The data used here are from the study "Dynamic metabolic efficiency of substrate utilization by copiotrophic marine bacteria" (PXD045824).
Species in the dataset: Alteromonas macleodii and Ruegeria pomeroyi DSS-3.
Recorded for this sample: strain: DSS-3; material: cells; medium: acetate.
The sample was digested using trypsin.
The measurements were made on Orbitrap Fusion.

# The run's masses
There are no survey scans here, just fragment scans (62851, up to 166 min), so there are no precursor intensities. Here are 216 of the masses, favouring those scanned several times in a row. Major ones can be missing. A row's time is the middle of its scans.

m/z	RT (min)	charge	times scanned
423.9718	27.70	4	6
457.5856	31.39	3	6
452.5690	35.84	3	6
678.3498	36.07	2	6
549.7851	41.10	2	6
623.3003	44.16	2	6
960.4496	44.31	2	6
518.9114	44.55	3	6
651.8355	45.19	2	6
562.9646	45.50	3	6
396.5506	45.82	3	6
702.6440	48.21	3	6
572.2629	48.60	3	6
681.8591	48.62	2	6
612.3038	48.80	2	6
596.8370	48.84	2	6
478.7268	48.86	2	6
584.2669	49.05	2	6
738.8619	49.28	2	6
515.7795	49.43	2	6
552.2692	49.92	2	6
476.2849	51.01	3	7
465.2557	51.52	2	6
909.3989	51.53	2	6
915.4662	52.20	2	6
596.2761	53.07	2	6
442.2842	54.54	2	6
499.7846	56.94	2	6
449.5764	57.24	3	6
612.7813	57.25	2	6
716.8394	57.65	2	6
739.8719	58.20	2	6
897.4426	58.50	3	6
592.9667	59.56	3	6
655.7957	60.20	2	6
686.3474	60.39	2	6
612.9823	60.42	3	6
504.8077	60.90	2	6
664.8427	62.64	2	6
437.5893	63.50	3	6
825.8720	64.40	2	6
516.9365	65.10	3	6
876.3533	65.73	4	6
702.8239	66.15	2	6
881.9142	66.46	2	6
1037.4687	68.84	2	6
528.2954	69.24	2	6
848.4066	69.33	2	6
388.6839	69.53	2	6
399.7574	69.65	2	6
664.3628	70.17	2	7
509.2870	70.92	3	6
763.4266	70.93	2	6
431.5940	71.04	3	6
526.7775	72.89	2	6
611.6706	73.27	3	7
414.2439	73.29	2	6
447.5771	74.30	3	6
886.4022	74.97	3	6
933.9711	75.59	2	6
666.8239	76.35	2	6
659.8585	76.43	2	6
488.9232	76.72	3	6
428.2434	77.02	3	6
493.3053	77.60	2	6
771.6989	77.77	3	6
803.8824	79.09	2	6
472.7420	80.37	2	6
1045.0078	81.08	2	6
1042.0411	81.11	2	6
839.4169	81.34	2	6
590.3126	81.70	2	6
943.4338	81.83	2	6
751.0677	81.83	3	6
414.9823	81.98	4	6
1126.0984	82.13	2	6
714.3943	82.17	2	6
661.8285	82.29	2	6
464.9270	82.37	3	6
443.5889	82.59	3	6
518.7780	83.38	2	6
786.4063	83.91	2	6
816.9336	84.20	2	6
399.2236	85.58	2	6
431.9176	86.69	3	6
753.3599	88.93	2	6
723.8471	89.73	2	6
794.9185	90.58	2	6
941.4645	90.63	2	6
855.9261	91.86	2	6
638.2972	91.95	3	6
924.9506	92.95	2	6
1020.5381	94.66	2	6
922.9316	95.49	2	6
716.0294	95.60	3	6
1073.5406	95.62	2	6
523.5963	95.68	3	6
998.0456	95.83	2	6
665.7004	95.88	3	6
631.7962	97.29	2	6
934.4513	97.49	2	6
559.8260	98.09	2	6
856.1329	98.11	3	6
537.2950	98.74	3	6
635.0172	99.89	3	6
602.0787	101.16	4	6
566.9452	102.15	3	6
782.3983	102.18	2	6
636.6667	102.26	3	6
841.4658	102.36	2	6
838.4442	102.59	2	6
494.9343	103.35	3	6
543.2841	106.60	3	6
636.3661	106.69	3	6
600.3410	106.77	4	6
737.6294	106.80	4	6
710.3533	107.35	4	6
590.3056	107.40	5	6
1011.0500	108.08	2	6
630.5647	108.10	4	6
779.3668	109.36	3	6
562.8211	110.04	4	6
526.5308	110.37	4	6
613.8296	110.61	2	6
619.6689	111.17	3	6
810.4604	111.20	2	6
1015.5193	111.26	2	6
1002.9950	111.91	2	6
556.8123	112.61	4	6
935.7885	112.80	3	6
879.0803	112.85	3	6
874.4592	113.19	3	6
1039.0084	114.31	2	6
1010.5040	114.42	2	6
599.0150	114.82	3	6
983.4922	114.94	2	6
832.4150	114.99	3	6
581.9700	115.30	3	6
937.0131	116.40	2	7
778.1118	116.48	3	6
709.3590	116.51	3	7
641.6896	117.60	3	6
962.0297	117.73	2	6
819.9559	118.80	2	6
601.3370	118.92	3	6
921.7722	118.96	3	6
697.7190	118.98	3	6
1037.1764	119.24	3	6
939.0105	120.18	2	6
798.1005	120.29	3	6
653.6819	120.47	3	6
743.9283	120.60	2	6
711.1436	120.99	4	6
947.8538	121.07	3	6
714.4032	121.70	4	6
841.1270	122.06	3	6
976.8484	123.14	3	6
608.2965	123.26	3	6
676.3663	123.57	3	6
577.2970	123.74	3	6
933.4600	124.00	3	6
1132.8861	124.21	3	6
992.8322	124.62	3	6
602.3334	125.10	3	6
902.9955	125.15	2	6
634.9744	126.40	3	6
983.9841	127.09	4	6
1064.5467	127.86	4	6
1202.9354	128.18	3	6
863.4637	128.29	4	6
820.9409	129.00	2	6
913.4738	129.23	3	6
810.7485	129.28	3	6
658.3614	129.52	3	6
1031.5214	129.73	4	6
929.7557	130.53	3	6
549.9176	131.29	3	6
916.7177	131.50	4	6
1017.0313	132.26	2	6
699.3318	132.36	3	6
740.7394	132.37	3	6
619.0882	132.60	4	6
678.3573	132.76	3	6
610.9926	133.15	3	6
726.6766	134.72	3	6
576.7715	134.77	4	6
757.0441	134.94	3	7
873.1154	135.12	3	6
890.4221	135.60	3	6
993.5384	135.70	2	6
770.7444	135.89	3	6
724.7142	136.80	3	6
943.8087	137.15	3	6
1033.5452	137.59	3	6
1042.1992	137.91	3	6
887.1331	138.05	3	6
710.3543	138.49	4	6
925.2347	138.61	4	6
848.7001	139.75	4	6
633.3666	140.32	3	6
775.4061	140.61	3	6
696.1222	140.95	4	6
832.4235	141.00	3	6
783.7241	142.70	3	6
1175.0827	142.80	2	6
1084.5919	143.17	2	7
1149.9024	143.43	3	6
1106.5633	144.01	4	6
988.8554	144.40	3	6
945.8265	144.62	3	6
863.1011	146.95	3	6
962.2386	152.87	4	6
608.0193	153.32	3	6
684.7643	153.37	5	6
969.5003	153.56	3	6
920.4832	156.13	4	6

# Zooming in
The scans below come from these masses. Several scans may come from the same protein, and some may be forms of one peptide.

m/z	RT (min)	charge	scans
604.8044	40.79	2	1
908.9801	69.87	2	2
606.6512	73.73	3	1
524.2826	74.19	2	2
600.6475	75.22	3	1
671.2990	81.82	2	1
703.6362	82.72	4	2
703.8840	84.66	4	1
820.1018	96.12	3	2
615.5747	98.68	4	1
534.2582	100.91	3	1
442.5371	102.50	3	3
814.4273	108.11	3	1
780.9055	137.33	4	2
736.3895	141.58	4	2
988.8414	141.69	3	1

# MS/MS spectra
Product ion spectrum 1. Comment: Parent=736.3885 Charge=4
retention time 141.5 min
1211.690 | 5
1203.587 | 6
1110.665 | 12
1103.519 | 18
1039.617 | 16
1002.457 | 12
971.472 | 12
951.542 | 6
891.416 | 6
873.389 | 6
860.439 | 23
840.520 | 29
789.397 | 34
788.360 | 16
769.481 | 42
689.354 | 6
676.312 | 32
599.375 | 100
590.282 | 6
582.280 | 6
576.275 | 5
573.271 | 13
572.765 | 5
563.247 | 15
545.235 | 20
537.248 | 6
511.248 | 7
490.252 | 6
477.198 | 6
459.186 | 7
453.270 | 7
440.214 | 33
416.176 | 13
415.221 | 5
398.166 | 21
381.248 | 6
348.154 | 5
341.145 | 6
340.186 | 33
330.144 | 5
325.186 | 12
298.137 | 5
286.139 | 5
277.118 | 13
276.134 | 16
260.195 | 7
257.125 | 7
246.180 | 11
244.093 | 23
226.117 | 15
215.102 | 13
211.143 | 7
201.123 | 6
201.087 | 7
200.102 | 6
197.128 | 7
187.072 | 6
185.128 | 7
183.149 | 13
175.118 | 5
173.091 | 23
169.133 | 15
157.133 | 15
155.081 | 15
Candidates, best first: {"TADGAFPGAVDAAALFQQTAAQAGIPLEIK": "90%"}
Protein: Peptide/nickel/opine uptake family ABC transporter, periplasmic substrate-binding protein (SPO2995, Q5LP55)
Explained peaks:
1211.690 | 5 = y12
1203.587 | 6 = ?
1110.665 | 12 = y11
1103.519 | 18 = ?
1039.617 | 16 = y10
1002.457 | 12 = b11
971.472 | 12 = ?
951.542 | 6 = y9-NH3
891.416 | 6 = ?
873.389 | 6 = ?
860.439 | 23 = ?
840.520 | 29 = y8
789.397 | 34 = ?
788.360 | 16 = b9
769.481 | 42 = y7
689.354 | 6 = ?
676.312 | 32 = ?
599.375 | 100 = y5
590.282 | 6 = ?
582.280 | 6 = ?
576.275 | 5 = ?
573.271 | 13 = ?
572.765 | 5 = ?
563.247 | 15 = b6
545.235 | 20 = b6-H2O
537.248 | 6 = ?
511.248 | 7 = internal-PGAVDA
490.252 | 6 = ?
477.198 | 6 = ?
459.186 | 7 = ?
453.270 | 7 = internal-IPLE
440.214 | 33 = internal-PGAVD
416.176 | 13 = b5
415.221 | 5 = ?
398.166 | 21 = b5-H2O
381.248 | 6 = internal-GIPL
348.154 | 5 = ?
341.145 | 6 = ?
340.186 | 33 = internal-PLE
330.144 | 5 = ?
325.186 | 12 = internal-PGAV
298.137 | 5 = ?
286.139 | 5 = internal-AVD
277.118 | 13 = ?
276.134 | 16 = internal-FQ
260.195 | 7 = y2
257.125 | 7 = internal-QQ
246.180 | 11 = ?
244.093 | 23 = internal-ADG
226.117 | 15 = internal-PGA
215.102 | 13 = internal-VD
211.143 | 7 = internal-IP
201.123 | 6 = ?
201.087 | 7 = ?
200.102 | 6 = internal-AQ
197.128 | 7 = ?
187.072 | 6 = internal-AD
185.128 | 7 = internal-AL
183.149 | 13 = internal-IP-CO
175.118 | 5 = ?
173.091 | 23 = b2
169.133 | 15 = ?
157.133 | 15 = internal-AL-CO
155.081 | 15 = b2-H2O
Looks chimeric with: EAFELVDSLVDQALADDEVK/3 at m/z 736.03, with b2 at 201.087, y2 at 246.180, b3 at 348.154, b4 at 477.198, y4 at 490.252, b5 at 590.282, y6 at 676.312, b6 at 689.354, y7 at 789.397, y8 at 860.439, y10 at 1103.519

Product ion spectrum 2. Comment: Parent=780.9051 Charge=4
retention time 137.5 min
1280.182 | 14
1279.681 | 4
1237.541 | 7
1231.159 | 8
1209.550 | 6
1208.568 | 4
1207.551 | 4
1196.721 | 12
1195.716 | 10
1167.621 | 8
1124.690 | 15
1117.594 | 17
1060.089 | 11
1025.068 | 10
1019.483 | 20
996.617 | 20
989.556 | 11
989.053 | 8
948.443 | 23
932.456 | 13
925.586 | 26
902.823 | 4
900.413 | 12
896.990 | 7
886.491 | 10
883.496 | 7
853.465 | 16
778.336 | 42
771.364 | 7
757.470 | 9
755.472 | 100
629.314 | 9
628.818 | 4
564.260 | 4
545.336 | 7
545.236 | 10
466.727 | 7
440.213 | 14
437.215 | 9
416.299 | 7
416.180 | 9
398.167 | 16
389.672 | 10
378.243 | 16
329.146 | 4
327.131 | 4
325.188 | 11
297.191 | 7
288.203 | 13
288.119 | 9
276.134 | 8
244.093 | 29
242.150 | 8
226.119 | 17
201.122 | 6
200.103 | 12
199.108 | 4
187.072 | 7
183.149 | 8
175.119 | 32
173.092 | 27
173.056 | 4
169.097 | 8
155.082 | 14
Candidates, best first: unidentified

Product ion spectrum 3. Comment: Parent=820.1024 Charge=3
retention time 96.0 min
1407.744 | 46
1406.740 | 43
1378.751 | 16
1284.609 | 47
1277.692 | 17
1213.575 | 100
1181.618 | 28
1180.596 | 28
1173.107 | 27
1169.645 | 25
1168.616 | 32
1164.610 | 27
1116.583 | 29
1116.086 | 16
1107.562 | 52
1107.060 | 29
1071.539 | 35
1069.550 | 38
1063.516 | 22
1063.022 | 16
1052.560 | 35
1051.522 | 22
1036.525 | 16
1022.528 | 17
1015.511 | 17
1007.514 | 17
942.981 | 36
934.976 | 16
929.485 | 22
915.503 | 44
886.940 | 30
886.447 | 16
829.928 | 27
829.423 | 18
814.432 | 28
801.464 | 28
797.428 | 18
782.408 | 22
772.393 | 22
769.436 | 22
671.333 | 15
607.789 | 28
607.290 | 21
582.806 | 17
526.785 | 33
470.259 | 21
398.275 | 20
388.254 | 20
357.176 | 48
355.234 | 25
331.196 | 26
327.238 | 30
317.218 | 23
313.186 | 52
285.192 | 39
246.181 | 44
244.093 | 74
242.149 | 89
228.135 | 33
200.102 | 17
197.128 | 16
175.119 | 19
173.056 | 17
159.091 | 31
Candidates, best first: {"INGNEIRPGNVLEHNGGLWAAVK": "99%"}
Protein: Elongation factor P (efp, Q5LU15)
Explained peaks:
1407.744 | 46 = b13 M+1
1406.740 | 43 = b13
1378.751 | 16 = a13
1284.609 | 47 = ?
1277.692 | 17 = b12
1213.575 | 100 = ?
1181.618 | 28 = y11
1180.596 | 28 = ?
1173.107 | 27 = y22^2
1169.645 | 25 = ?
1168.616 | 32 = ?
1164.610 | 27 = b11
1116.583 | 29 = y21^2 M+1
1116.086 | 16 = y21^2
1107.562 | 52 = y21-NH3^2
1107.060 | 29 = b21^2
1071.539 | 35 = b20^2
1069.550 | 38 = ?
1063.516 | 22 = b20-NH3^2 M+1
1063.022 | 16 = b20-NH3^2
1052.560 | 35 = y10
1051.522 | 22 = ?
1036.525 | 16 = ?
1022.528 | 17 = ?
1015.511 | 17 = ?
1007.514 | 17 = ?
942.981 | 36 = b18^2
934.976 | 16 = ?
929.485 | 22 = ?
915.503 | 44 = y9
886.940 | 30 = b17^2 M+1
886.447 | 16 = b17^2
829.928 | 27 = b15^2 M+1
829.423 | 18 = b15^2
814.432 | 28 = precursor-NH3^3
801.464 | 28 = y8
797.428 | 18 = b7
782.408 | 22 = y22^3
772.393 | 22 = b14^2
769.436 | 22 = ?
671.333 | 15 = ?
607.789 | 28 = ?
607.290 | 21 = ?
582.806 | 17 = b11^2
526.785 | 33 = y10^2
470.259 | 21 = ?
398.275 | 20 = ?
388.254 | 20 = y4
357.176 | 48 = internal-NEI
355.234 | 25 = ?
331.196 | 26 = ?
327.238 | 30 = ?
317.218 | 23 = y3
313.186 | 52 = ?
285.192 | 39 = ?
246.181 | 44 = y2
244.093 | 74 = ?
242.149 | 89 = ?
228.135 | 33 = b2
200.102 | 17 = ?
197.128 | 16 = ?
175.119 | 19 = ?
173.056 | 17 = ?
159.091 | 31 = W immonium
Looks chimeric with: AGLIAPDQTTFDYVK/2 at m/z 819.92, with b3 at 242.149, b4 at 355.234, y10 at 1213.575, y11 at 1284.609

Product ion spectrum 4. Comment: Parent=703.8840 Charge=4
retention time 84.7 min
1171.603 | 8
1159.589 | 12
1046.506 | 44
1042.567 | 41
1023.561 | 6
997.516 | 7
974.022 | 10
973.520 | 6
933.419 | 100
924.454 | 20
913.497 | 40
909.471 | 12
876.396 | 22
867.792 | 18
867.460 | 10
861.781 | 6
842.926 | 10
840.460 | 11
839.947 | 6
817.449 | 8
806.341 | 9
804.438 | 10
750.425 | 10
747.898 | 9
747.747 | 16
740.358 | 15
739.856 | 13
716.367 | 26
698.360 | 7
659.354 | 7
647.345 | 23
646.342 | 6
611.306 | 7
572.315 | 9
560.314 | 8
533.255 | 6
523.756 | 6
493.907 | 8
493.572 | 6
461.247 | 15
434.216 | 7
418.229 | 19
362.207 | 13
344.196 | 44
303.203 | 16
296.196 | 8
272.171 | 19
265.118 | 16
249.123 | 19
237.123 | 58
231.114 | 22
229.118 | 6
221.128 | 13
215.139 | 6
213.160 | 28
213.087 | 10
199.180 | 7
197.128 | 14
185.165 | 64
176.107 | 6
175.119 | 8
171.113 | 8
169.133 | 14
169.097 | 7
Candidates, best first: {"IVETEPVVKGQTAANSFKPAVLDN[Deamidated]GVK": "85%"}
Protein: Elongation factor P (efp, Q5LU15)
Explained peaks:
1171.603 | 8 = ?
1159.589 | 12 = ?
1046.506 | 44 = ?
1042.567 | 41 = ?
1023.561 | 6 = ?
997.516 | 7 = ?
974.022 | 10 = y19^2 M+1
973.520 | 6 = y19^2
933.419 | 100 = ?
924.454 | 20 = ?
913.497 | 40 = y9
909.471 | 12 = y18^2
876.396 | 22 = ?
867.792 | 18 = y25^3 M+1
867.460 | 10 = y25^3
861.781 | 6 = ?
842.926 | 10 = ?
840.460 | 11 = ?
839.947 | 6 = ?
817.449 | 8 = ?
806.341 | 9 = ?
804.438 | 10 = ?
750.425 | 10 = ?
747.898 | 9 = ?
747.747 | 16 = y22^3
740.358 | 15 = ?
739.856 | 13 = ?
716.367 | 26 = ?
698.360 | 7 = ?
659.354 | 7 = ?
647.345 | 23 = ?
646.342 | 6 = y6
611.306 | 7 = internal-PAVLDN[Deamidated]
572.315 | 9 = ?
560.314 | 8 = ?
533.255 | 6 = y5
523.756 | 6 = ?
493.907 | 8 = ?
493.572 | 6 = ?
461.247 | 15 = ?
434.216 | 7 = ?
418.229 | 19 = y4
362.207 | 13 = ?
344.196 | 44 = ?
303.203 | 16 = y3
296.196 | 8 = internal-PVV
272.171 | 19 = ?
265.118 | 16 = ?
249.123 | 19 = ?
237.123 | 58 = ?
231.114 | 22 = ?
229.118 | 6 = ?
221.128 | 13 = ?
215.139 | 6 = ?
213.160 | 28 = b2
213.087 | 10 = ?
199.180 | 7 = ?
197.128 | 14 = ?
185.165 | 64 = a2
176.107 | 6 = ?
175.119 | 8 = ?
171.113 | 8 = ?
169.133 | 14 = ?
169.097 | 7 = ?

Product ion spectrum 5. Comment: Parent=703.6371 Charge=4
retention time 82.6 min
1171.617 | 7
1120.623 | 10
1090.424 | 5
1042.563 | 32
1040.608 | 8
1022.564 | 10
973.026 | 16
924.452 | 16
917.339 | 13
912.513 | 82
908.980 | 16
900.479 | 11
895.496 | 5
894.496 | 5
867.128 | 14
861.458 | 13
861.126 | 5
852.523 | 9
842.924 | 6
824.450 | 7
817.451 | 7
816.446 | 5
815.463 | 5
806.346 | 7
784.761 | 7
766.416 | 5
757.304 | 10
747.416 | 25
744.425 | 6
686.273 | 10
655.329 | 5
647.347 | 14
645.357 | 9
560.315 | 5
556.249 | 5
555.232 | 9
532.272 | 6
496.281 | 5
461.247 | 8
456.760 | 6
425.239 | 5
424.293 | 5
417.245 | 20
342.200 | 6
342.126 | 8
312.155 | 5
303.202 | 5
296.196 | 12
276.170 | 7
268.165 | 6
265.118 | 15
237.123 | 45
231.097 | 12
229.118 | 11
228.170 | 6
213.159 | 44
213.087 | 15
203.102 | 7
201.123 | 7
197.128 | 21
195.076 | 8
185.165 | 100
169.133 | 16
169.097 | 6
Compared with scan 4, this peptide measures about 0.99 Da lighter. The peaks in common include scan 4's b2 and y3. Moved by the same mass, divided by the ion's charge: that scan's y4 to 417.245, y5 to 532.272, y6 to 645.357, y9 to 912.513, y18^2 to 908.980.
Candidates, best first: {"IVETEPVVKGQTAANSFKPAVLDNGVK": "99%"}
Protein: Elongation factor P (efp, Q5LU15)
Explained peaks:
1171.617 | 7 = ?
1120.623 | 10 = y22^2
1090.424 | 5 = ?
1042.563 | 32 = ?
1040.608 | 8 = y10
1022.564 | 10 = y20^2
973.026 | 16 = y19^2
924.452 | 16 = ?
917.339 | 13 = ?
912.513 | 82 = y9
908.980 | 16 = y18^2
900.479 | 11 = ?
895.496 | 5 = y9-H2O M+1
894.496 | 5 = y9-H2O
867.128 | 14 = y25^3
861.458 | 13 = ?
861.126 | 5 = ?
852.523 | 9 = ?
842.924 | 6 = ?
824.450 | 7 = ?
817.451 | 7 = ?
816.446 | 5 = y16^2
815.463 | 5 = y8
806.346 | 7 = ?
784.761 | 7 = ?
766.416 | 5 = ?
757.304 | 10 = ?
747.416 | 25 = y22^3
744.425 | 6 = y7
686.273 | 10 = ?
655.329 | 5 = ?
647.347 | 14 = ?
645.357 | 9 = y6
560.315 | 5 = ?
556.249 | 5 = ?
555.232 | 9 = ?
532.272 | 6 = y5
496.281 | 5 = ?
461.247 | 8 = ?
456.760 | 6 = y9^2
425.239 | 5 = b4-H2O
424.293 | 5 = internal-PVVK
417.245 | 20 = y4
342.200 | 6 = b3
342.126 | 8 = ?
312.155 | 5 = ?
303.202 | 5 = y3
296.196 | 12 = internal-PVV
276.170 | 7 = internal-FK
268.165 | 6 = internal-PAV
265.118 | 15 = ?
237.123 | 45 = ?
231.097 | 12 = internal-ET
229.118 | 11 = internal-VE
228.170 | 6 = y2-H2O
213.159 | 44 = b2
213.087 | 15 = internal-ET-H2O
203.102 | 7 = internal-ET-CO
201.123 | 7 = internal-VE-CO
197.128 | 21 = internal-PV
195.076 | 8 = ?
185.165 | 100 = a2
169.133 | 16 = internal-PV-CO
169.097 | 6 = internal-PA

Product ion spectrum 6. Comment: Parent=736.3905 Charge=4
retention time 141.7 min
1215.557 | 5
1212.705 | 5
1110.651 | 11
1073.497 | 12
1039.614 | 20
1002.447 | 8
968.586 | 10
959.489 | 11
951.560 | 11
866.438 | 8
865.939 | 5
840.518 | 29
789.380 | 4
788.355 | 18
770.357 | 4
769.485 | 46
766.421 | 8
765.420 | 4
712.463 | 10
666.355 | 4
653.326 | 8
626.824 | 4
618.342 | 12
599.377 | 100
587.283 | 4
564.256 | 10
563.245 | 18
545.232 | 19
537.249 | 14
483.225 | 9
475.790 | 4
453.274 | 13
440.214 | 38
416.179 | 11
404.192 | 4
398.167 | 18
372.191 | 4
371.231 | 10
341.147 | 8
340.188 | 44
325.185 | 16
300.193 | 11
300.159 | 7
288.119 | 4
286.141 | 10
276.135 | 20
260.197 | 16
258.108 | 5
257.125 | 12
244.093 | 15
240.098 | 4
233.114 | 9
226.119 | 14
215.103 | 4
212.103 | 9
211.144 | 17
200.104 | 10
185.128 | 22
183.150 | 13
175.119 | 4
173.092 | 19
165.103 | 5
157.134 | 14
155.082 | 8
The same precursor as scan 1 and at about the same time. Recurring here: that scan's b9, b11, y2, y5, y7, y8, y10 and y11.
Candidates, best first: {"TADGAFPGAVDAAALFQQTAAQAGIPLEIK": "90%"}
Protein: Peptide/nickel/opine uptake family ABC transporter, periplasmic substrate-binding protein (SPO2995, Q5LP55)
Explained peaks:
1215.557 | 5 = b14
1212.705 | 5 = ?
1110.651 | 11 = y11
1073.497 | 12 = b12
1039.614 | 20 = y10
1002.447 | 8 = b11
968.586 | 10 = y9
959.489 | 11 = ?
951.560 | 11 = y9-NH3
866.438 | 8 = ?
865.939 | 5 = ?
840.518 | 29 = y8
789.380 | 4 = ?
788.355 | 18 = b9
770.357 | 4 = b9-H2O
769.485 | 46 = y7
766.421 | 8 = ?
765.420 | 4 = ?
712.463 | 10 = y6
666.355 | 4 = ?
653.326 | 8 = ?
626.824 | 4 = ?
618.342 | 12 = ?
599.377 | 100 = y5
587.283 | 4 = ?
564.256 | 10 = ?
563.245 | 18 = b6
545.232 | 19 = b6-H2O
537.249 | 14 = ?
483.225 | 9 = ?
475.790 | 4 = y9-H2O^2
453.274 | 13 = internal-IPLE
440.214 | 38 = internal-PGAVD
416.179 | 11 = b5
404.192 | 4 = internal-FQQ
398.167 | 18 = b5-H2O
372.191 | 4 = internal-QTAA
371.231 | 10 = y3-H2O
341.147 | 8 = ?
340.188 | 44 = internal-PLE
325.185 | 16 = internal-PGAV
300.193 | 11 = y5^2
300.159 | 7 = ?
288.119 | 4 = b3
286.141 | 10 = internal-AVD
276.135 | 20 = internal-FQ
260.197 | 16 = y2
258.108 | 5 = internal-DAA
257.125 | 12 = internal-QQ
244.093 | 15 = internal-ADG
240.098 | 4 = ?
233.114 | 9 = ?
226.119 | 14 = internal-PGA
215.103 | 4 = internal-VD
212.103 | 9 = ?
211.144 | 17 = internal-IP
200.104 | 10 = internal-AQ
185.128 | 22 = internal-AL
183.150 | 13 = internal-IP-CO
175.119 | 4 = ?
173.092 | 19 = b2
165.103 | 5 = ?
157.134 | 14 = internal-AL-CO
155.082 | 8 = b2-H2O

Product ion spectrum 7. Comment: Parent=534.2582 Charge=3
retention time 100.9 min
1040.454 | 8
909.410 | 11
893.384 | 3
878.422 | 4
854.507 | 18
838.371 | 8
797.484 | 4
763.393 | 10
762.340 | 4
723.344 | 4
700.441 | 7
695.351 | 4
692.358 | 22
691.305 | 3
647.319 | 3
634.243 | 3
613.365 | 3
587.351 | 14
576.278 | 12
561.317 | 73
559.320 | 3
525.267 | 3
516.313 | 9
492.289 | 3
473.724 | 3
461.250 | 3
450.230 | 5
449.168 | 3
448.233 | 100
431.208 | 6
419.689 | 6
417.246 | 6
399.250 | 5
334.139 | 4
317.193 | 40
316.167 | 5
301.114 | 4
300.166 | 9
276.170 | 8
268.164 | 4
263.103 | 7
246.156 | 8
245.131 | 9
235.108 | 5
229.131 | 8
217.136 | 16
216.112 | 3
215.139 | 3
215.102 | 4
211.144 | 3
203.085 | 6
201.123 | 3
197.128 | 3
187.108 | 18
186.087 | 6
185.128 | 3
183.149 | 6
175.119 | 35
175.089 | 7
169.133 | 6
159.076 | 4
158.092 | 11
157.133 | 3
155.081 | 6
Candidates, best first: {"FKNADFDAMLMAAR": "99%"}
Protein: Peptide/nickel/opine uptake family ABC transporter, periplasmic substrate-binding protein (SPO2995, Q5LP55)
Explained peaks:
1040.454 | 8 = b9
909.410 | 11 = b8
893.384 | 3 = ?
878.422 | 4 = y8
854.507 | 18 = ?
838.371 | 8 = b7
797.484 | 4 = ?
763.393 | 10 = y7
762.340 | 4 = ?
723.344 | 4 = b6
700.441 | 7 = ?
695.351 | 4 = a6
692.358 | 22 = y6
691.305 | 3 = ?
647.319 | 3 = ?
634.243 | 3 = ?
613.365 | 3 = ?
587.351 | 14 = ?
576.278 | 12 = b5
561.317 | 73 = y5
559.320 | 3 = ?
525.267 | 3 = ?
516.313 | 9 = ?
492.289 | 3 = ?
473.724 | 3 = ?
461.250 | 3 = b4
450.230 | 5 = ?
449.168 | 3 = internal-ADFD
448.233 | 100 = y4
431.208 | 6 = y4-NH3
419.689 | 6 = b7^2
417.246 | 6 = ?
399.250 | 5 = ?
334.139 | 4 = internal-ADF
317.193 | 40 = y3
316.167 | 5 = internal-AML
301.114 | 4 = internal-NAD
300.166 | 9 = y3-NH3
276.170 | 8 = b2
268.164 | 4 = ?
263.103 | 7 = internal-DF
246.156 | 8 = y2
245.131 | 9 = internal-ML
235.108 | 5 = internal-DF-CO
229.131 | 8 = y2-NH3
217.136 | 16 = internal-ML-CO
216.112 | 3 = ?
215.139 | 3 = ?
215.102 | 4 = ?
211.144 | 3 = ?
203.085 | 6 = internal-AM
201.123 | 3 = ?
197.128 | 3 = ?
187.108 | 18 = ?
186.087 | 6 = internal-NA
185.128 | 3 = ?
183.149 | 6 = ?
175.119 | 35 = y1
175.089 | 7 = internal-AM-CO
169.133 | 6 = ?
159.076 | 4 = ?
158.092 | 11 = y1-NH3
157.133 | 3 = ?
155.081 | 6 = ?

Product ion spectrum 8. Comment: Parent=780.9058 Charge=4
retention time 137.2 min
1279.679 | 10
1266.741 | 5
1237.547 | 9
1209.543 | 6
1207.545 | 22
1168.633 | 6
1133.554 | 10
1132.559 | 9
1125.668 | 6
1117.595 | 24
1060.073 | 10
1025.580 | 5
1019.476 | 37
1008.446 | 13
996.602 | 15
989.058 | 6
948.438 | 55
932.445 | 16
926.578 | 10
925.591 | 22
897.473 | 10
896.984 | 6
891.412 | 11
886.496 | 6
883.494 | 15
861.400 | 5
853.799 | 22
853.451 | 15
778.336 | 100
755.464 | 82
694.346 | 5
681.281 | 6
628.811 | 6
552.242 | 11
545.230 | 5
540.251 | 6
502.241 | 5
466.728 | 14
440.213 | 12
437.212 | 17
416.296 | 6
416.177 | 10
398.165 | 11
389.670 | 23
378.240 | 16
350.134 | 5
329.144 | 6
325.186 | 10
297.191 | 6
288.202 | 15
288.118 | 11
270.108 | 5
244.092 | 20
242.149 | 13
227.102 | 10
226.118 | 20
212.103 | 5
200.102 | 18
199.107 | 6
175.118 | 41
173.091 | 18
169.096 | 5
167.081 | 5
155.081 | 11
Candidates, best first: no confident match

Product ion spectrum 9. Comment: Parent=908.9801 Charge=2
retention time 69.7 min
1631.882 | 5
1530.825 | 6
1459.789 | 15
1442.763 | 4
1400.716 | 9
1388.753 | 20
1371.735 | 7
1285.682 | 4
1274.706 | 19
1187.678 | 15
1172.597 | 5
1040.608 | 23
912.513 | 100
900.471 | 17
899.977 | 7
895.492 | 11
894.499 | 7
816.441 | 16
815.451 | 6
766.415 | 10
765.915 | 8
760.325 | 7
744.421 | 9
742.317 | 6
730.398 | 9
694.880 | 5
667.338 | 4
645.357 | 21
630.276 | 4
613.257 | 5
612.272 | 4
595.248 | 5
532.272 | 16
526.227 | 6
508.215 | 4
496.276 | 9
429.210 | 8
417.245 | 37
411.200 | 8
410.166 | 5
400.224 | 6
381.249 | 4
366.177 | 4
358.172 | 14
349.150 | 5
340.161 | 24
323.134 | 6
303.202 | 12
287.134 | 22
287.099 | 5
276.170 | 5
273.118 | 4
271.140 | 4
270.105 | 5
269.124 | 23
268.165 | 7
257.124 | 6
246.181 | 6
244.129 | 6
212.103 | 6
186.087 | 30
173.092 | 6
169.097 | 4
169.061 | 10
Compared with scan 5, the neutral mass is about 994.57 Da lighter. The peaks in common include that scan's y3, y4, y5, y6, y7, y9, y10 and y16^2.
Candidates, best first: {"GQTAANSFKPAVLDNGVK": "99%"}
Protein: Elongation factor P (efp, Q5LU15)
Explained peaks:
1631.882 | 5 = y16
1530.825 | 6 = y15
1459.789 | 15 = y14
1442.763 | 4 = y14-NH3
1400.716 | 9 = b14
1388.753 | 20 = y13
1371.735 | 7 = y13-NH3
1285.682 | 4 = b13
1274.706 | 19 = y12
1187.678 | 15 = y11
1172.597 | 5 = b12
1040.608 | 23 = y10
912.513 | 100 = y9
900.471 | 17 = precursor-NH3^2
899.977 | 7 = precursor-H2O^2
895.492 | 11 = y9-NH3
894.499 | 7 = y9-H2O
816.441 | 16 = y16^2
815.451 | 6 = ?
766.415 | 10 = y15^2 M+1
765.915 | 8 = y15^2
760.325 | 7 = b8-NH3
744.421 | 9 = y7
742.317 | 6 = ?
730.398 | 9 = y14^2
694.880 | 5 = y13^2
667.338 | 4 = ?
645.357 | 21 = y6
630.276 | 4 = ?
613.257 | 5 = b7-NH3
612.272 | 4 = b7-H2O
595.248 | 5 = ?
532.272 | 16 = y5
526.227 | 6 = b6-NH3
508.215 | 4 = ?
496.276 | 9 = internal-PAVLD
429.210 | 8 = b5
417.245 | 37 = y4
411.200 | 8 = b5-H2O
410.166 | 5 = ?
400.224 | 6 = ?
381.249 | 4 = internal-PAVL
366.177 | 4 = ?
358.172 | 14 = b4
349.150 | 5 = internal-NSF
340.161 | 24 = b4-H2O
323.134 | 6 = ?
303.202 | 12 = y3
287.134 | 22 = b3
287.099 | 5 = internal-DNG
276.170 | 5 = internal-FK
273.118 | 4 = internal-ANS
271.140 | 4 = internal-NGV
270.105 | 5 = b3-NH3
269.124 | 23 = b3-H2O
268.165 | 7 = internal-PAV
257.124 | 6 = internal-AAN
246.181 | 6 = y2
244.129 | 6 = internal-TAA
212.103 | 6 = ?
186.087 | 30 = b2
173.092 | 6 = internal-TA
169.097 | 4 = internal-PA
169.061 | 10 = b2-NH3

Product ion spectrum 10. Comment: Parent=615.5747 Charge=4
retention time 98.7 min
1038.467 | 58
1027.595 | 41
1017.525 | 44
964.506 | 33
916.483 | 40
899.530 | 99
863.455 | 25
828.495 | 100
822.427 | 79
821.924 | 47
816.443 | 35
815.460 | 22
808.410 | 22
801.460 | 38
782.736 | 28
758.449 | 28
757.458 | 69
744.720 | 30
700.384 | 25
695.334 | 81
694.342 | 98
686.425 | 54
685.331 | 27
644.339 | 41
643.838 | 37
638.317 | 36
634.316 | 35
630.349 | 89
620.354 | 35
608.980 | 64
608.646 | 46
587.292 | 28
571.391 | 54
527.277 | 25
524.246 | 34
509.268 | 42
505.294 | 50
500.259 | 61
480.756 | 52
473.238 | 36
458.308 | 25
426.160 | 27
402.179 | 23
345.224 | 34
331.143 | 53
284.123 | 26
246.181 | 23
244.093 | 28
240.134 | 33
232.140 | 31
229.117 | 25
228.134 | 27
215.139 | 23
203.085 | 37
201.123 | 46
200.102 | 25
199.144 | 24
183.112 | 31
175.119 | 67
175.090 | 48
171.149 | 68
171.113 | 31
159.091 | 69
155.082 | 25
Against scan 3, this peptide measures about 0.98 Da heavier. Recurring here: that scan's b2, y2 and y8. Moved by the same mass, divided by the ion's charge: scan 3's y9 to 916.483, y10^2 to 527.277, y22^3 to 782.736.
Candidates, best first: {"INGNEIRPGNVLEHN[Deamidated]GGLWAAVK": "55%"}
Protein: Elongation factor P (efp, Q5LU15), if the peptide is right
Explained peaks:
1038.467 | 58 = ?
1027.595 | 41 = ?
1017.525 | 44 = ?
964.506 | 33 = ?
916.483 | 40 = y9
899.530 | 99 = ?
863.455 | 25 = ?
828.495 | 100 = ?
822.427 | 79 = ?
821.924 | 47 = ?
816.443 | 35 = ?
815.460 | 22 = ?
808.410 | 22 = ?
801.460 | 38 = y8
782.736 | 28 = y22^3
758.449 | 28 = ?
757.458 | 69 = ?
744.720 | 30 = y21^3
700.384 | 25 = ?
695.334 | 81 = ?
694.342 | 98 = ?
686.425 | 54 = ?
685.331 | 27 = ?
644.339 | 41 = ?
643.838 | 37 = ?
638.317 | 36 = ?
634.316 | 35 = ?
630.349 | 89 = b12-H2O^2
620.354 | 35 = ?
608.980 | 64 = ?
608.646 | 46 = ?
587.292 | 28 = ?
571.391 | 54 = ?
527.277 | 25 = y10^2
524.246 | 34 = ?
509.268 | 42 = ?
505.294 | 50 = ?
500.259 | 61 = ?
480.756 | 52 = ?
473.238 | 36 = ?
458.308 | 25 = ?
426.160 | 27 = ?
402.179 | 23 = ?
345.224 | 34 = ?
331.143 | 53 = ?
284.123 | 26 = ?
246.181 | 23 = y2
244.093 | 28 = ?
240.134 | 33 = ?
232.140 | 31 = ?
229.117 | 25 = ?
228.134 | 27 = b2
215.139 | 23 = ?
203.085 | 37 = ?
201.123 | 46 = ?
200.102 | 25 = ?
199.144 | 24 = ?
183.112 | 31 = ?
175.119 | 67 = ?
175.090 | 48 = ?
171.149 | 68 = ?
171.113 | 31 = ?
159.091 | 69 = W immonium
155.082 | 25 = ?

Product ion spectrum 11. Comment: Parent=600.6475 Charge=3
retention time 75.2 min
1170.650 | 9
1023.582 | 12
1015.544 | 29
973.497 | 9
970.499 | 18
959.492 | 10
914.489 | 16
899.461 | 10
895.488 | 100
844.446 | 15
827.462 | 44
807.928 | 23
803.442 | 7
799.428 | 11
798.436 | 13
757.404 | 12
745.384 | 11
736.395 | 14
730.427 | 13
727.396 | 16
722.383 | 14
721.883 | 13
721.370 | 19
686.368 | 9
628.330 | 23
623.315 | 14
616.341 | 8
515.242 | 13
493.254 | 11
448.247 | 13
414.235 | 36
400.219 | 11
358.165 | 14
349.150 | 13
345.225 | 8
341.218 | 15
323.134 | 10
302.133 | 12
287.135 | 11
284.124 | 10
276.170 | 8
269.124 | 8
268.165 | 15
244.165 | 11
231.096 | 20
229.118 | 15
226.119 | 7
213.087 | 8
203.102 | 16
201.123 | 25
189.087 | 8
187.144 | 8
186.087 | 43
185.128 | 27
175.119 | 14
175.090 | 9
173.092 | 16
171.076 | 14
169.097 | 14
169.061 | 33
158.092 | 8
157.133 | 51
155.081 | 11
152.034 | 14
Against scan 9, this peptide measures about 17.02 Da lighter. Shared peaks include that scan's b2 and b3. Moved by the same mass: that scan's y4 to 400.219, y5 to 515.242, y6 to 628.330, y7 to 727.396, y9 to 895.488.
Candidates, best first: {"GQTAANSFKPAVLDN[Ammonia-loss]GVK": "70%"}
Protein: Elongation factor P (efp, Q5LU15), if the peptide is right
Explained peaks:
1170.650 | 9 = y11
1023.582 | 12 = y10
1015.544 | 29 = ?
973.497 | 9 = ?
970.499 | 18 = ?
959.492 | 10 = ?
914.489 | 16 = ?
899.461 | 10 = ?
895.488 | 100 = y9
844.446 | 15 = ?
827.462 | 44 = ?
807.928 | 23 = y16^2
803.442 | 7 = ?
799.428 | 11 = ?
798.436 | 13 = y8
757.404 | 12 = y15^2
745.384 | 11 = ?
736.395 | 14 = ?
730.427 | 13 = ?
727.396 | 16 = y7
722.383 | 14 = y14^2 M+1
721.883 | 13 = y14^2
721.370 | 19 = ?
686.368 | 9 = y13^2
628.330 | 23 = y6
623.315 | 14 = ?
616.341 | 8 = ?
515.242 | 13 = y5
493.254 | 11 = ?
448.247 | 13 = y9^2
414.235 | 36 = ?
400.219 | 11 = y4
358.165 | 14 = ?
349.150 | 13 = internal-NSF
345.225 | 8 = ?
341.218 | 15 = ?
323.134 | 10 = ?
302.133 | 12 = ?
287.135 | 11 = b3
284.124 | 10 = ?
276.170 | 8 = ?
269.124 | 8 = b3-H2O
268.165 | 15 = internal-PAV
244.165 | 11 = ?
231.096 | 20 = ?
229.118 | 15 = ?
226.119 | 7 = ?
213.087 | 8 = ?
203.102 | 16 = ?
201.123 | 25 = ?
189.087 | 8 = ?
187.144 | 8 = ?
186.087 | 43 = b2
185.128 | 27 = ?
175.119 | 14 = ?
175.090 | 9 = ?
173.092 | 16 = ?
171.076 | 14 = ?
169.097 | 14 = ?
169.061 | 33 = b2-NH3
158.092 | 8 = a2
157.133 | 51 = ?
155.081 | 11 = ?
152.034 | 14 = ?

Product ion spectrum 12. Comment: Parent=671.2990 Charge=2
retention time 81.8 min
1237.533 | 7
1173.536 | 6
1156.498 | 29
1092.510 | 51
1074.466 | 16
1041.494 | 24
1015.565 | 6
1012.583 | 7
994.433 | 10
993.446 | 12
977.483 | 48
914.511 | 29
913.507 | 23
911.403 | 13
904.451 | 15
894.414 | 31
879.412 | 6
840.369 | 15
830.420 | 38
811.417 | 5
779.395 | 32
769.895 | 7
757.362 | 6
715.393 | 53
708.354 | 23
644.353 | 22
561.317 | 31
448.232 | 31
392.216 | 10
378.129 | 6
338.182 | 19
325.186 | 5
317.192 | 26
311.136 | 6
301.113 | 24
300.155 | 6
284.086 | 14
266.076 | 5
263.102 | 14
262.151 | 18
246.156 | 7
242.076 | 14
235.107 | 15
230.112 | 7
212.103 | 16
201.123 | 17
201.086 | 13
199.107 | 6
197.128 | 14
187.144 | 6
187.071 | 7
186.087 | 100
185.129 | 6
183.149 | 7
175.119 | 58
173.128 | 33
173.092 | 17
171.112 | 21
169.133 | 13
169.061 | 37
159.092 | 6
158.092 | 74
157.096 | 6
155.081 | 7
Compared with scan 7, this peptide measures about 259.17 Da lighter. Recurring here: that scan's y1, y2, y3, y4 and y5.
Candidates, best first: {"NADFDAM[Oxidation]LMAAR": "99%"}
Protein: Peptide/nickel/opine uptake family ABC transporter, periplasmic substrate-binding protein (SPO2995, Q5LP55)
Explained peaks:
1237.533 | 7 = ?
1173.536 | 6 = ?
1156.498 | 29 = y10
1092.510 | 51 = y10-CH4SO
1074.466 | 16 = ?
1041.494 | 24 = y9
1015.565 | 6 = ?
1012.583 | 7 = ?
994.433 | 10 = ?
993.446 | 12 = ?
977.483 | 48 = y9-CH4SO
914.511 | 29 = ?
913.507 | 23 = ?
911.403 | 13 = ?
904.451 | 15 = ?
894.414 | 31 = y8
879.412 | 6 = ?
840.369 | 15 = ?
830.420 | 38 = y8-CH4SO
811.417 | 5 = ?
779.395 | 32 = y7
769.895 | 7 = ?
757.362 | 6 = ?
715.393 | 53 = y7-CH4SO
708.354 | 23 = y6
644.353 | 22 = y6-CH4SO
561.317 | 31 = y5
448.232 | 31 = y4
392.216 | 10 = ?
378.129 | 6 = internal-DFD
338.182 | 19 = ?
325.186 | 5 = ?
317.192 | 26 = y3
311.136 | 6 = ?
301.113 | 24 = b3
300.155 | 6 = ?
284.086 | 14 = b3-NH3
266.076 | 5 = ?
263.102 | 14 = internal-DF
262.151 | 18 = ?
246.156 | 7 = y2
242.076 | 14 = ?
235.107 | 15 = internal-DF-CO
230.112 | 7 = ?
212.103 | 16 = ?
201.123 | 17 = ?
201.086 | 13 = ?
199.107 | 6 = ?
197.128 | 14 = ?
187.144 | 6 = ?
187.071 | 7 = internal-AD
186.087 | 100 = b2
185.129 | 6 = ?
183.149 | 7 = ?
175.119 | 58 = y1
173.128 | 33 = ?
173.092 | 17 = ?
171.112 | 21 = ?
169.133 | 13 = ?
169.061 | 37 = b2-NH3
159.092 | 6 = ?
158.092 | 74 = a2
157.096 | 6 = ?
155.081 | 7 = ?

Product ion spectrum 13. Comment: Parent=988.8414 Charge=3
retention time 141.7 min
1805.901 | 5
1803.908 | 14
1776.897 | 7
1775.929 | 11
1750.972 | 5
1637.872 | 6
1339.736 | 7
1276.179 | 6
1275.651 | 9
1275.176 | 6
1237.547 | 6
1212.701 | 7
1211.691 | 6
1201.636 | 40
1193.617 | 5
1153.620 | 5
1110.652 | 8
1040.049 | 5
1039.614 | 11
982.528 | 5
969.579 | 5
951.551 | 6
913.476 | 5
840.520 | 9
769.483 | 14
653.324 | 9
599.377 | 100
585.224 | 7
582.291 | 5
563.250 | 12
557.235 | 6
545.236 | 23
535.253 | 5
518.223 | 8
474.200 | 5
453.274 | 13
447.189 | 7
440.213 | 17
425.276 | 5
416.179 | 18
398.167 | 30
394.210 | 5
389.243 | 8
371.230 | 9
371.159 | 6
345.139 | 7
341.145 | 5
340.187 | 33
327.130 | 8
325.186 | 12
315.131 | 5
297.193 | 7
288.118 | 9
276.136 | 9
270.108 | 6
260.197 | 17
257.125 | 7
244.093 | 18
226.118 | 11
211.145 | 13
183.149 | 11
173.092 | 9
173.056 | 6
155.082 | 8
Relative to scan 6, this peptide measures about 21.97 Da heavier. Recurring here: scan 6's b5, b6, y2, y5, y7, y8, y10 and y11. Moved by the same mass: scan 6's b14 to 1237.547.
Candidates, best first: {"TADGAFPGAVDAAALFQQTAAQAGIPLEIK + a sodium ion in place of a proton (+21.982 Da) (site open)": "90%"}
Protein: Peptide/nickel/opine uptake family ABC transporter, periplasmic substrate-binding protein (SPO2995, Q5LP55)
Explained peaks:
1805.901 | 5 = ?
1803.908 | 14 = ?
1776.897 | 7 = ?
1775.929 | 11 = ?
1750.972 | 5 = ?
1637.872 | 6 = ?
1339.736 | 7 = ?
1276.179 | 6 = ?
1275.651 | 9 = ?
1275.176 | 6 = y25^2
1237.547 | 6 = b14
1212.701 | 7 = y12 M+1
1211.691 | 6 = y12
1201.636 | 40 = y24^2
1193.617 | 5 = ?
1153.620 | 5 = ?
1110.652 | 8 = y11
1040.049 | 5 = ?
1039.614 | 11 = y10
982.528 | 5 = ?
969.579 | 5 = ?
951.551 | 6 = y9-NH3
913.476 | 5 = ?
840.520 | 9 = y8
769.483 | 14 = y7
653.324 | 9 = ?
599.377 | 100 = y5
585.224 | 7 = ?
582.291 | 5 = ?
563.250 | 12 = b6
557.235 | 6 = ?
545.236 | 23 = b6-H2O
535.253 | 5 = a6
518.223 | 8 = ?
474.200 | 5 = ?
453.274 | 13 = internal-IPLE
447.189 | 7 = ?
440.213 | 17 = ?
425.276 | 5 = ?
416.179 | 18 = b5
398.167 | 30 = b5-H2O
394.210 | 5 = ?
389.243 | 8 = y3
371.230 | 9 = y3-H2O
371.159 | 6 = ?
345.139 | 7 = b4
341.145 | 5 = ?
340.187 | 33 = internal-PLE
327.130 | 8 = b4-H2O
325.186 | 12 = internal-PGAV
315.131 | 5 = internal-ADGA
297.193 | 7 = ?
288.118 | 9 = b3
276.136 | 9 = internal-FQ
270.108 | 6 = b3-H2O
260.197 | 17 = y2
257.125 | 7 = internal-QQ
244.093 | 18 = internal-ADG
226.118 | 11 = internal-PGA
211.145 | 13 = internal-IP
183.149 | 11 = internal-IP-CO
173.092 | 9 = b2
173.056 | 6 = internal-DG
155.082 | 8 = b2-H2O

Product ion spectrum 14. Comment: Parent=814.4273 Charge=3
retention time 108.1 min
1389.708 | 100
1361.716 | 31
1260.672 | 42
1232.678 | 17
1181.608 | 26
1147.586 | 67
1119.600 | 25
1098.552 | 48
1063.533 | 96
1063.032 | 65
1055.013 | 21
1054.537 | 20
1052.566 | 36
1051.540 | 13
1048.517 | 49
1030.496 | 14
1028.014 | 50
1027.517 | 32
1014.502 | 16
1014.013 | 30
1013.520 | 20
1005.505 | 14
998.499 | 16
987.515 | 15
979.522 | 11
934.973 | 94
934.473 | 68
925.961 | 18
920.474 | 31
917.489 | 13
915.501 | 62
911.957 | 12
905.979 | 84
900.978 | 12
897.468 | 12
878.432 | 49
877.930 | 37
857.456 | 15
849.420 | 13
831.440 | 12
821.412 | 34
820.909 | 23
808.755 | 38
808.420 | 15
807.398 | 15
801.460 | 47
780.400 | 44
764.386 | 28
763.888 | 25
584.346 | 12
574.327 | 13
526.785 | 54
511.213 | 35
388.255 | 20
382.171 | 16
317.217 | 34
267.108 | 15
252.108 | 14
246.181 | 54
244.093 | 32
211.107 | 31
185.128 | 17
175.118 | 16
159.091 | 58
Against scan 3, the neutral mass is about 17.03 Da lighter. Shared peaks include that scan's y2, y3, y4, y8, y9, y10, y10^2 and y11. Shifted by that mass: that scan's b2 to 211.107, b7 to 780.400, b11 to 1147.586, b12 to 1260.672, b13 to 1389.708.
Candidates, best first: {"IN[Ammonia-loss]GNEIRPGNVLEHNGGLWAAVK": "55%", "INGN[Ammonia-loss]EIRPGNVLEHNGGLWAAVK": "15%"}
The fragments leave the site open.
Protein: Elongation factor P (efp, Q5LU15), if the peptide is right
Explained peaks for the leading candidate:
1389.708 | 100 = b13
1361.716 | 31 = a13
1260.672 | 42 = b12
1232.678 | 17 = a12
1181.608 | 26 = y11
1147.586 | 67 = b11
1119.600 | 25 = ?
1098.552 | 48 = b21^2
1063.533 | 96 = b20^2 M+1
1063.032 | 65 = b20^2
1055.013 | 21 = ?
1054.537 | 20 = ?
1052.566 | 36 = y10
1051.540 | 13 = ?
1048.517 | 49 = b10
1030.496 | 14 = b10-H2O
1028.014 | 50 = b19^2 M+1
1027.517 | 32 = b19^2
1014.502 | 16 = ?
1014.013 | 30 = ?
1013.520 | 20 = ?
1005.505 | 14 = ?
998.499 | 16 = ?
987.515 | 15 = ?
979.522 | 11 = ?
934.973 | 94 = ?
934.473 | 68 = b9
925.961 | 18 = b18-NH3^2
920.474 | 31 = ?
917.489 | 13 = ?
915.501 | 62 = y9
911.957 | 12 = ?
905.979 | 84 = ?
900.978 | 12 = y17-NH3^2
897.468 | 12 = ?
878.432 | 49 = b17^2 M+1
877.930 | 37 = b17^2
857.456 | 15 = ?
849.420 | 13 = b16^2
831.440 | 12 = y16^2
821.412 | 34 = b15^2 M+1
820.909 | 23 = b15^2
808.755 | 38 = precursor-NH3^3
808.420 | 15 = precursor-H2O^3
807.398 | 15 = ?
801.460 | 47 = y8
780.400 | 44 = b7
764.386 | 28 = b14^2 M+1
763.888 | 25 = b14^2
584.346 | 12 = ?
574.327 | 13 = y5
526.785 | 54 = y10^2
511.213 | 35 = b5
388.255 | 20 = y4
382.171 | 16 = b4
317.217 | 34 = y3
267.108 | 15 = internal-EH
252.108 | 14 = internal-HN
246.181 | 54 = y2
244.093 | 32 = internal-NE
211.107 | 31 = b2
185.128 | 17 = ?
175.118 | 16 = ?
159.091 | 58 = W immonium

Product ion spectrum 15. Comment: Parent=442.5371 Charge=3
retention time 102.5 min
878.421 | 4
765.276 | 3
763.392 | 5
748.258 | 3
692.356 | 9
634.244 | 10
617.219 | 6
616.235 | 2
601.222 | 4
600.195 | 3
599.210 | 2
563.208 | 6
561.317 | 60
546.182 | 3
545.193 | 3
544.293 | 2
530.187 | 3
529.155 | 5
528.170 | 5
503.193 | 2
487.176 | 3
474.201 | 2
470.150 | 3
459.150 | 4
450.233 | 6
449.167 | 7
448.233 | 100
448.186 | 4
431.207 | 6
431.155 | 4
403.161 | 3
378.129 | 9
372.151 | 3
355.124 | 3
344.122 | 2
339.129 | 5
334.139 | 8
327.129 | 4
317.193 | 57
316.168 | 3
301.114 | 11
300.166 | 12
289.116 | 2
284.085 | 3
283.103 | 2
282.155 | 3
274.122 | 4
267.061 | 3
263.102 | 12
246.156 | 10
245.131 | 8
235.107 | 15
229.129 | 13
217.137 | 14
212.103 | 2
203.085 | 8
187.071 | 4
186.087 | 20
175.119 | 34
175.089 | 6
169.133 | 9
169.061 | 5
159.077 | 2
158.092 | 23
Relative to scan 12, the neutral mass is about 15.99 Da lighter. Recurring here: scan 12's b2, b3, y1, y2, y3, y4 and y5. Shifted by that mass: that scan's y6 to 692.356, y7 to 763.392, y8 to 878.421.
Candidates, best first: {"NADFDAMLMAAR": "99%"}
Protein: Peptide/nickel/opine uptake family ABC transporter, periplasmic substrate-binding protein (SPO2995, Q5LP55)
Explained peaks:
878.421 | 4 = y8
765.276 | 3 = ?
763.392 | 5 = y7
748.258 | 3 = b7-NH3
692.356 | 9 = y6
634.244 | 10 = b6
617.219 | 6 = b6-NH3
616.235 | 2 = b6-H2O
601.222 | 4 = ?
600.195 | 3 = ?
599.210 | 2 = ?
563.208 | 6 = b5
561.317 | 60 = y5
546.182 | 3 = b5-NH3
545.193 | 3 = b5-H2O
544.293 | 2 = y5-NH3
530.187 | 3 = ?
529.155 | 5 = ?
528.170 | 5 = ?
503.193 | 2 = ?
487.176 | 3 = ?
474.201 | 2 = ?
470.150 | 3 = ?
459.150 | 4 = ?
450.233 | 6 = ?
449.167 | 7 = internal-ADFD
448.233 | 100 = y4
448.186 | 4 = b4
431.207 | 6 = y4-NH3
431.155 | 4 = b4-NH3
403.161 | 3 = ?
378.129 | 9 = internal-DFD
372.151 | 3 = ?
355.124 | 3 = ?
344.122 | 2 = ?
339.129 | 5 = ?
334.139 | 8 = internal-ADF
327.129 | 4 = ?
317.193 | 57 = y3
316.168 | 3 = internal-AML
301.114 | 11 = b3
300.166 | 12 = y3-NH3
289.116 | 2 = ?
284.085 | 3 = b3-NH3
283.103 | 2 = b3-H2O
282.155 | 3 = ?
274.122 | 4 = internal-MAA
267.061 | 3 = ?
263.102 | 12 = internal-DF
246.156 | 10 = y2
245.131 | 8 = internal-ML
235.107 | 15 = internal-DF-CO
229.129 | 13 = y2-NH3
217.137 | 14 = internal-ML-CO
212.103 | 2 = ?
203.085 | 8 = internal-AM
187.071 | 4 = internal-AD
186.087 | 20 = b2
175.119 | 34 = y1
175.089 | 6 = internal-AM-CO
169.133 | 9 = ?
169.061 | 5 = b2-NH3
159.077 | 2 = internal-AD-CO
158.092 | 23 = a2

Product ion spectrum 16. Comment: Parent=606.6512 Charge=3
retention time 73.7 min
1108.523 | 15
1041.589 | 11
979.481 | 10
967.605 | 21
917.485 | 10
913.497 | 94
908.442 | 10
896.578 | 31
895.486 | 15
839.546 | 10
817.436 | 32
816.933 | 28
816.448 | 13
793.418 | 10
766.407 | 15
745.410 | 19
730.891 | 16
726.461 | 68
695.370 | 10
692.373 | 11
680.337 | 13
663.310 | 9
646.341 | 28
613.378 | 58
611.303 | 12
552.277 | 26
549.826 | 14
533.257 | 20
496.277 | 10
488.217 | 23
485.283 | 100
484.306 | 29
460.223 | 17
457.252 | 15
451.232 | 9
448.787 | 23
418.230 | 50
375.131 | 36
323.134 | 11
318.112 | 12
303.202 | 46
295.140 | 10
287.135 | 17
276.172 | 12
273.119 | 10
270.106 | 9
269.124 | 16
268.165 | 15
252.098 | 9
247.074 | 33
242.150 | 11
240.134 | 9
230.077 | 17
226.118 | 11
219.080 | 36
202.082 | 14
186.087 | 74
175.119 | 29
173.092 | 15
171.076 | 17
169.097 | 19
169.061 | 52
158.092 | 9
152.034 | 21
Relative to scan 9, this peptide measures about 0.99 Da heavier. Recurring here: scan 9's b2, b3 and y3. Moved by the same mass: that scan's y4 to 418.230, y5 to 533.257, y6 to 646.341, y7 to 745.410, y9 to 913.497.
Candidates, best first: {"GQTAANSFKPAVLDN[Deamidated]GVK": "99%"}
Protein: Elongation factor P (efp, Q5LU15)
Explained peaks:
1108.523 | 15 = ?
1041.589 | 11 = y10
979.481 | 10 = ?
967.605 | 21 = ?
917.485 | 10 = ?
913.497 | 94 = y9
908.442 | 10 = ?
896.578 | 31 = ?
895.486 | 15 = y9-H2O
839.546 | 10 = ?
817.436 | 32 = y16^2 M+1
816.933 | 28 = y16^2
816.448 | 13 = y8
793.418 | 10 = ?
766.407 | 15 = y15^2
745.410 | 19 = y7
730.891 | 16 = y14^2
726.461 | 68 = ?
695.370 | 10 = y13^2
692.373 | 11 = ?
680.337 | 13 = ?
663.310 | 9 = ?
646.341 | 28 = y6
613.378 | 58 = ?
611.303 | 12 = internal-PAVLDN[Deamidated]
552.277 | 26 = ?
549.826 | 14 = ?
533.257 | 20 = y5
496.277 | 10 = internal-PAVLD
488.217 | 23 = ?
485.283 | 100 = ?
484.306 | 29 = ?
460.223 | 17 = ?
457.252 | 15 = y9^2
451.232 | 9 = ?
448.787 | 23 = ?
418.230 | 50 = y4
375.131 | 36 = ?
323.134 | 11 = ?
318.112 | 12 = ?
303.202 | 46 = y3
295.140 | 10 = ?
287.135 | 17 = b3
276.172 | 12 = ?
273.119 | 10 = internal-ANS
270.106 | 9 = b3-NH3
269.124 | 16 = b3-H2O
268.165 | 15 = internal-PAV
252.098 | 9 = ?
247.074 | 33 = ?
242.150 | 11 = ?
240.134 | 9 = ?
230.077 | 17 = ?
226.118 | 11 = ?
219.080 | 36 = ?
202.082 | 14 = ?
186.087 | 74 = b2
175.119 | 29 = ?
173.092 | 15 = ?
171.076 | 17 = ?
169.097 | 19 = ?
169.061 | 52 = b2-NH3
158.092 | 9 = a2
152.034 | 21 = ?

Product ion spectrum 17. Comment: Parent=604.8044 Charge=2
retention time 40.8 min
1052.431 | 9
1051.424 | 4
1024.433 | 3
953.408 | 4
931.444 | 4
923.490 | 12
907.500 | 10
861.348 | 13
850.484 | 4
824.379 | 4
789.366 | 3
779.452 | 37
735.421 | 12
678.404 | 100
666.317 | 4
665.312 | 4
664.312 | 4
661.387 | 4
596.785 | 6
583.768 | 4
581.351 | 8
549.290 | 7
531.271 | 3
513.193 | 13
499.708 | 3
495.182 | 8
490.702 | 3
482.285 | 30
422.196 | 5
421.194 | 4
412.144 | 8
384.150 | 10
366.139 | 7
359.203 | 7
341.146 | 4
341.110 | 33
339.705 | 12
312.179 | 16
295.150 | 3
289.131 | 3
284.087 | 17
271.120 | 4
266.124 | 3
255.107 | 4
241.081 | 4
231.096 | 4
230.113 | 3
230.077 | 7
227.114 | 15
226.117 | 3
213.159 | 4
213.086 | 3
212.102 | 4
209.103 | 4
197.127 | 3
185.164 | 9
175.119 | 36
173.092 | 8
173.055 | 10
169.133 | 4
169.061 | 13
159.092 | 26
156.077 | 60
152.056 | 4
Candidates, best first: {"EGDGATPVGIHR": "99%"}
Protein: L,D-TPase catalytic domain-containing protein (SPO3428, Q5LMY4)
Explained peaks:
1052.431 | 9 = ?
1051.424 | 4 = ?
1024.433 | 3 = ?
953.408 | 4 = ?
931.444 | 4 = ?
923.490 | 12 = ?
907.500 | 10 = y9
861.348 | 13 = ?
850.484 | 4 = y8
824.379 | 4 = ?
789.366 | 3 = ?
779.452 | 37 = y7
735.421 | 12 = ?
678.404 | 100 = y6
666.317 | 4 = ?
665.312 | 4 = ?
664.312 | 4 = ?
661.387 | 4 = y6-NH3
596.785 | 6 = ?
583.768 | 4 = ?
581.351 | 8 = y5
549.290 | 7 = ?
531.271 | 3 = y11-H2O^2
513.193 | 13 = b6-H2O
499.708 | 3 = ?
495.182 | 8 = ?
490.702 | 3 = ?
482.285 | 30 = y4
422.196 | 5 = ?
421.194 | 4 = ?
412.144 | 8 = b5-H2O
384.150 | 10 = ?
366.139 | 7 = ?
359.203 | 7 = ?
341.146 | 4 = ?
341.110 | 33 = b4-H2O
339.705 | 12 = y6^2
312.179 | 16 = y2
295.150 | 3 = y2-NH3
289.131 | 3 = ?
284.087 | 17 = b3-H2O
271.120 | 4 = ?
266.124 | 3 = ?
255.107 | 4 = ?
241.081 | 4 = ?
231.096 | 4 = ?
230.113 | 3 = internal-GAT
230.077 | 7 = internal-GDG
227.114 | 15 = ?
226.117 | 3 = ?
213.159 | 4 = ?
213.086 | 3 = ?
212.102 | 4 = internal-GAT-H2O
209.103 | 4 = ?
197.127 | 3 = internal-PV
185.164 | 9 = ?
175.119 | 36 = y1
173.092 | 8 = internal-AT
173.055 | 10 = internal-GD
169.133 | 4 = internal-PV-CO
169.061 | 13 = b2-H2O
159.092 | 26 = ?
156.077 | 60 = ?
152.056 | 4 = ?

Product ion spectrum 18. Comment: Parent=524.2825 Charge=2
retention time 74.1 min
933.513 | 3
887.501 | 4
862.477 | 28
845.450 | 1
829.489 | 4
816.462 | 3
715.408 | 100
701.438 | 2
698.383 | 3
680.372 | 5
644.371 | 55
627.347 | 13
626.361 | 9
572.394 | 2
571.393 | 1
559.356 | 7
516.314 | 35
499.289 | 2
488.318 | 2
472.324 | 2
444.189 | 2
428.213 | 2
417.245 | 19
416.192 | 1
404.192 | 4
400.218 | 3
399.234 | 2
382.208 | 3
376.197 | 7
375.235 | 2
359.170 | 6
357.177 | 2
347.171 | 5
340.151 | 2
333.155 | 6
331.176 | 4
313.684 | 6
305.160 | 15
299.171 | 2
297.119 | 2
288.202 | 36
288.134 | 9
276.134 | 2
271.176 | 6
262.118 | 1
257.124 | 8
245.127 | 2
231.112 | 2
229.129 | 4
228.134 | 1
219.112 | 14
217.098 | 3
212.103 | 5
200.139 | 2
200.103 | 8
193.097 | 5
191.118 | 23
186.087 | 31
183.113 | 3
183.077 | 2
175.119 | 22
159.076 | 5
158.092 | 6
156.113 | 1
Candidates, best first: {"GGAFAQVELR": "99%"}
Protein: Elongation factor P (efp, Q5LU15)
Explained peaks:
933.513 | 3 = y8
887.501 | 4 = ?
862.477 | 28 = y7
845.450 | 1 = y7-NH3
829.489 | 4 = ?
816.462 | 3 = ?
715.408 | 100 = y6
701.438 | 2 = ?
698.383 | 3 = y6-NH3
680.372 | 5 = ?
644.371 | 55 = y5
627.347 | 13 = y5-NH3
626.361 | 9 = y5-H2O
572.394 | 2 = ?
571.393 | 1 = ?
559.356 | 7 = ?
516.314 | 35 = y4
499.289 | 2 = y4-NH3
488.318 | 2 = ?
472.324 | 2 = ?
444.189 | 2 = ?
428.213 | 2 = internal-AQVE
417.245 | 19 = y3
416.192 | 1 = ?
404.192 | 4 = b5
400.218 | 3 = y3-NH3
399.234 | 2 = y3-H2O
382.208 | 3 = ?
376.197 | 7 = a5
375.235 | 2 = ?
359.170 | 6 = ?
357.177 | 2 = internal-QVE
347.171 | 5 = internal-FAQ
340.151 | 2 = ?
333.155 | 6 = b4
331.176 | 4 = ?
313.684 | 6 = y5-H2O^2
305.160 | 15 = a4
299.171 | 2 = internal-AQV
297.119 | 2 = ?
288.202 | 36 = y2
288.134 | 9 = ?
276.134 | 2 = internal-GAF
271.176 | 6 = y2-NH3
262.118 | 1 = ?
257.124 | 8 = ?
245.127 | 2 = ?
231.112 | 2 = ?
229.129 | 4 = ?
228.134 | 1 = internal-QV
219.112 | 14 = internal-AF
217.098 | 3 = ?
212.103 | 5 = ?
200.139 | 2 = internal-QV-CO
200.103 | 8 = internal-AQ
193.097 | 5 = ?
191.118 | 23 = internal-AF-CO
186.087 | 31 = b3
183.113 | 3 = ?
183.077 | 2 = ?
175.119 | 22 = y1
159.076 | 5 = ?
158.092 | 6 = a3
156.113 | 1 = ?

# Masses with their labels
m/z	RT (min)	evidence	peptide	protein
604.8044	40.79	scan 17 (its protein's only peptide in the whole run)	EGDGATPVGIHR	L,D-TPase catalytic domain-containing protein (Q5LMY4) (rests on one peptide)
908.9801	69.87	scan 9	GQTAANSFKPAVLDNGVK	efp
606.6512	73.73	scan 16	GQTAANSFKPAVLDN[Deamidated]GVK	efp
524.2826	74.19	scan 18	GGAFAQVELR	efp
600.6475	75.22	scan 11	GQTAANSFKPAVLDN[Ammonia-loss]GVK (uncertain)	efp, if the peptide is right
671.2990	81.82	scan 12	NADFDAM[Oxidation]LMAAR	Peptide/nickel/opine uptake family ABC transporter, periplasmic substrate-binding protein (Q5LP55)
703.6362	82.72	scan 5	IVETEPVVKGQTAANSFKPAVLDNGVK	efp
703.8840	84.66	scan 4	IVETEPVVKGQTAANSFKPAVLDN[Deamidated]GVK	efp
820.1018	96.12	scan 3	INGNEIRPGNVLEHNGGLWAAVK	efp
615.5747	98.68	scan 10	INGNEIRPGNVLEHN[Deamidated]GGLWAAVK (uncertain)	efp, if the peptide is right
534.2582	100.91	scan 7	FKNADFDAMLMAAR	Peptide/nickel/opine uptake family ABC transporter, periplasmic substrate-binding protein (Q5LP55)
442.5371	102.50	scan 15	NADFDAMLMAAR	Peptide/nickel/opine uptake family ABC transporter, periplasmic substrate-binding protein (Q5LP55)
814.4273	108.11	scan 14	IN[Ammonia-loss]GNEIRPGNVLEHNGGLWAAVK (uncertain)	efp, if the peptide is right
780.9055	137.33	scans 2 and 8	unknown	-
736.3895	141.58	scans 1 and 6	TADGAFPGAVDAAALFQQTAAQAGIPLEIK	Peptide/nickel/opine uptake family ABC transporter, periplasmic substrate-binding protein (Q5LP55)
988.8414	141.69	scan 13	TADGAFPGAVDAAALFQQTAAQAGIPLEIK + a sodium ion in place of a proton (+21.982 Da) (site open)	Peptide/nickel/opine uptake family ABC transporter, periplasmic substrate-binding protein (Q5LP55)

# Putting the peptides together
- Scans 1, 6, 7, 12, 13 and 15: 3 peptides of Peptide/nickel/opine uptake family ABC transporter, periplasmic substrate-binding protein (SPO2995, Q5LP55). These scans cover residues 405-434 and 481-494 of its 558 residues.
- Scans 3, 4, 5, 9, 16 and 18: 4 peptides of Elongation factor P (efp, Q5LU15). These scans cover residues 4-26, 35-44 and 135-161 of its 187 residues. Scans 10, 11 and 14 may belong here too.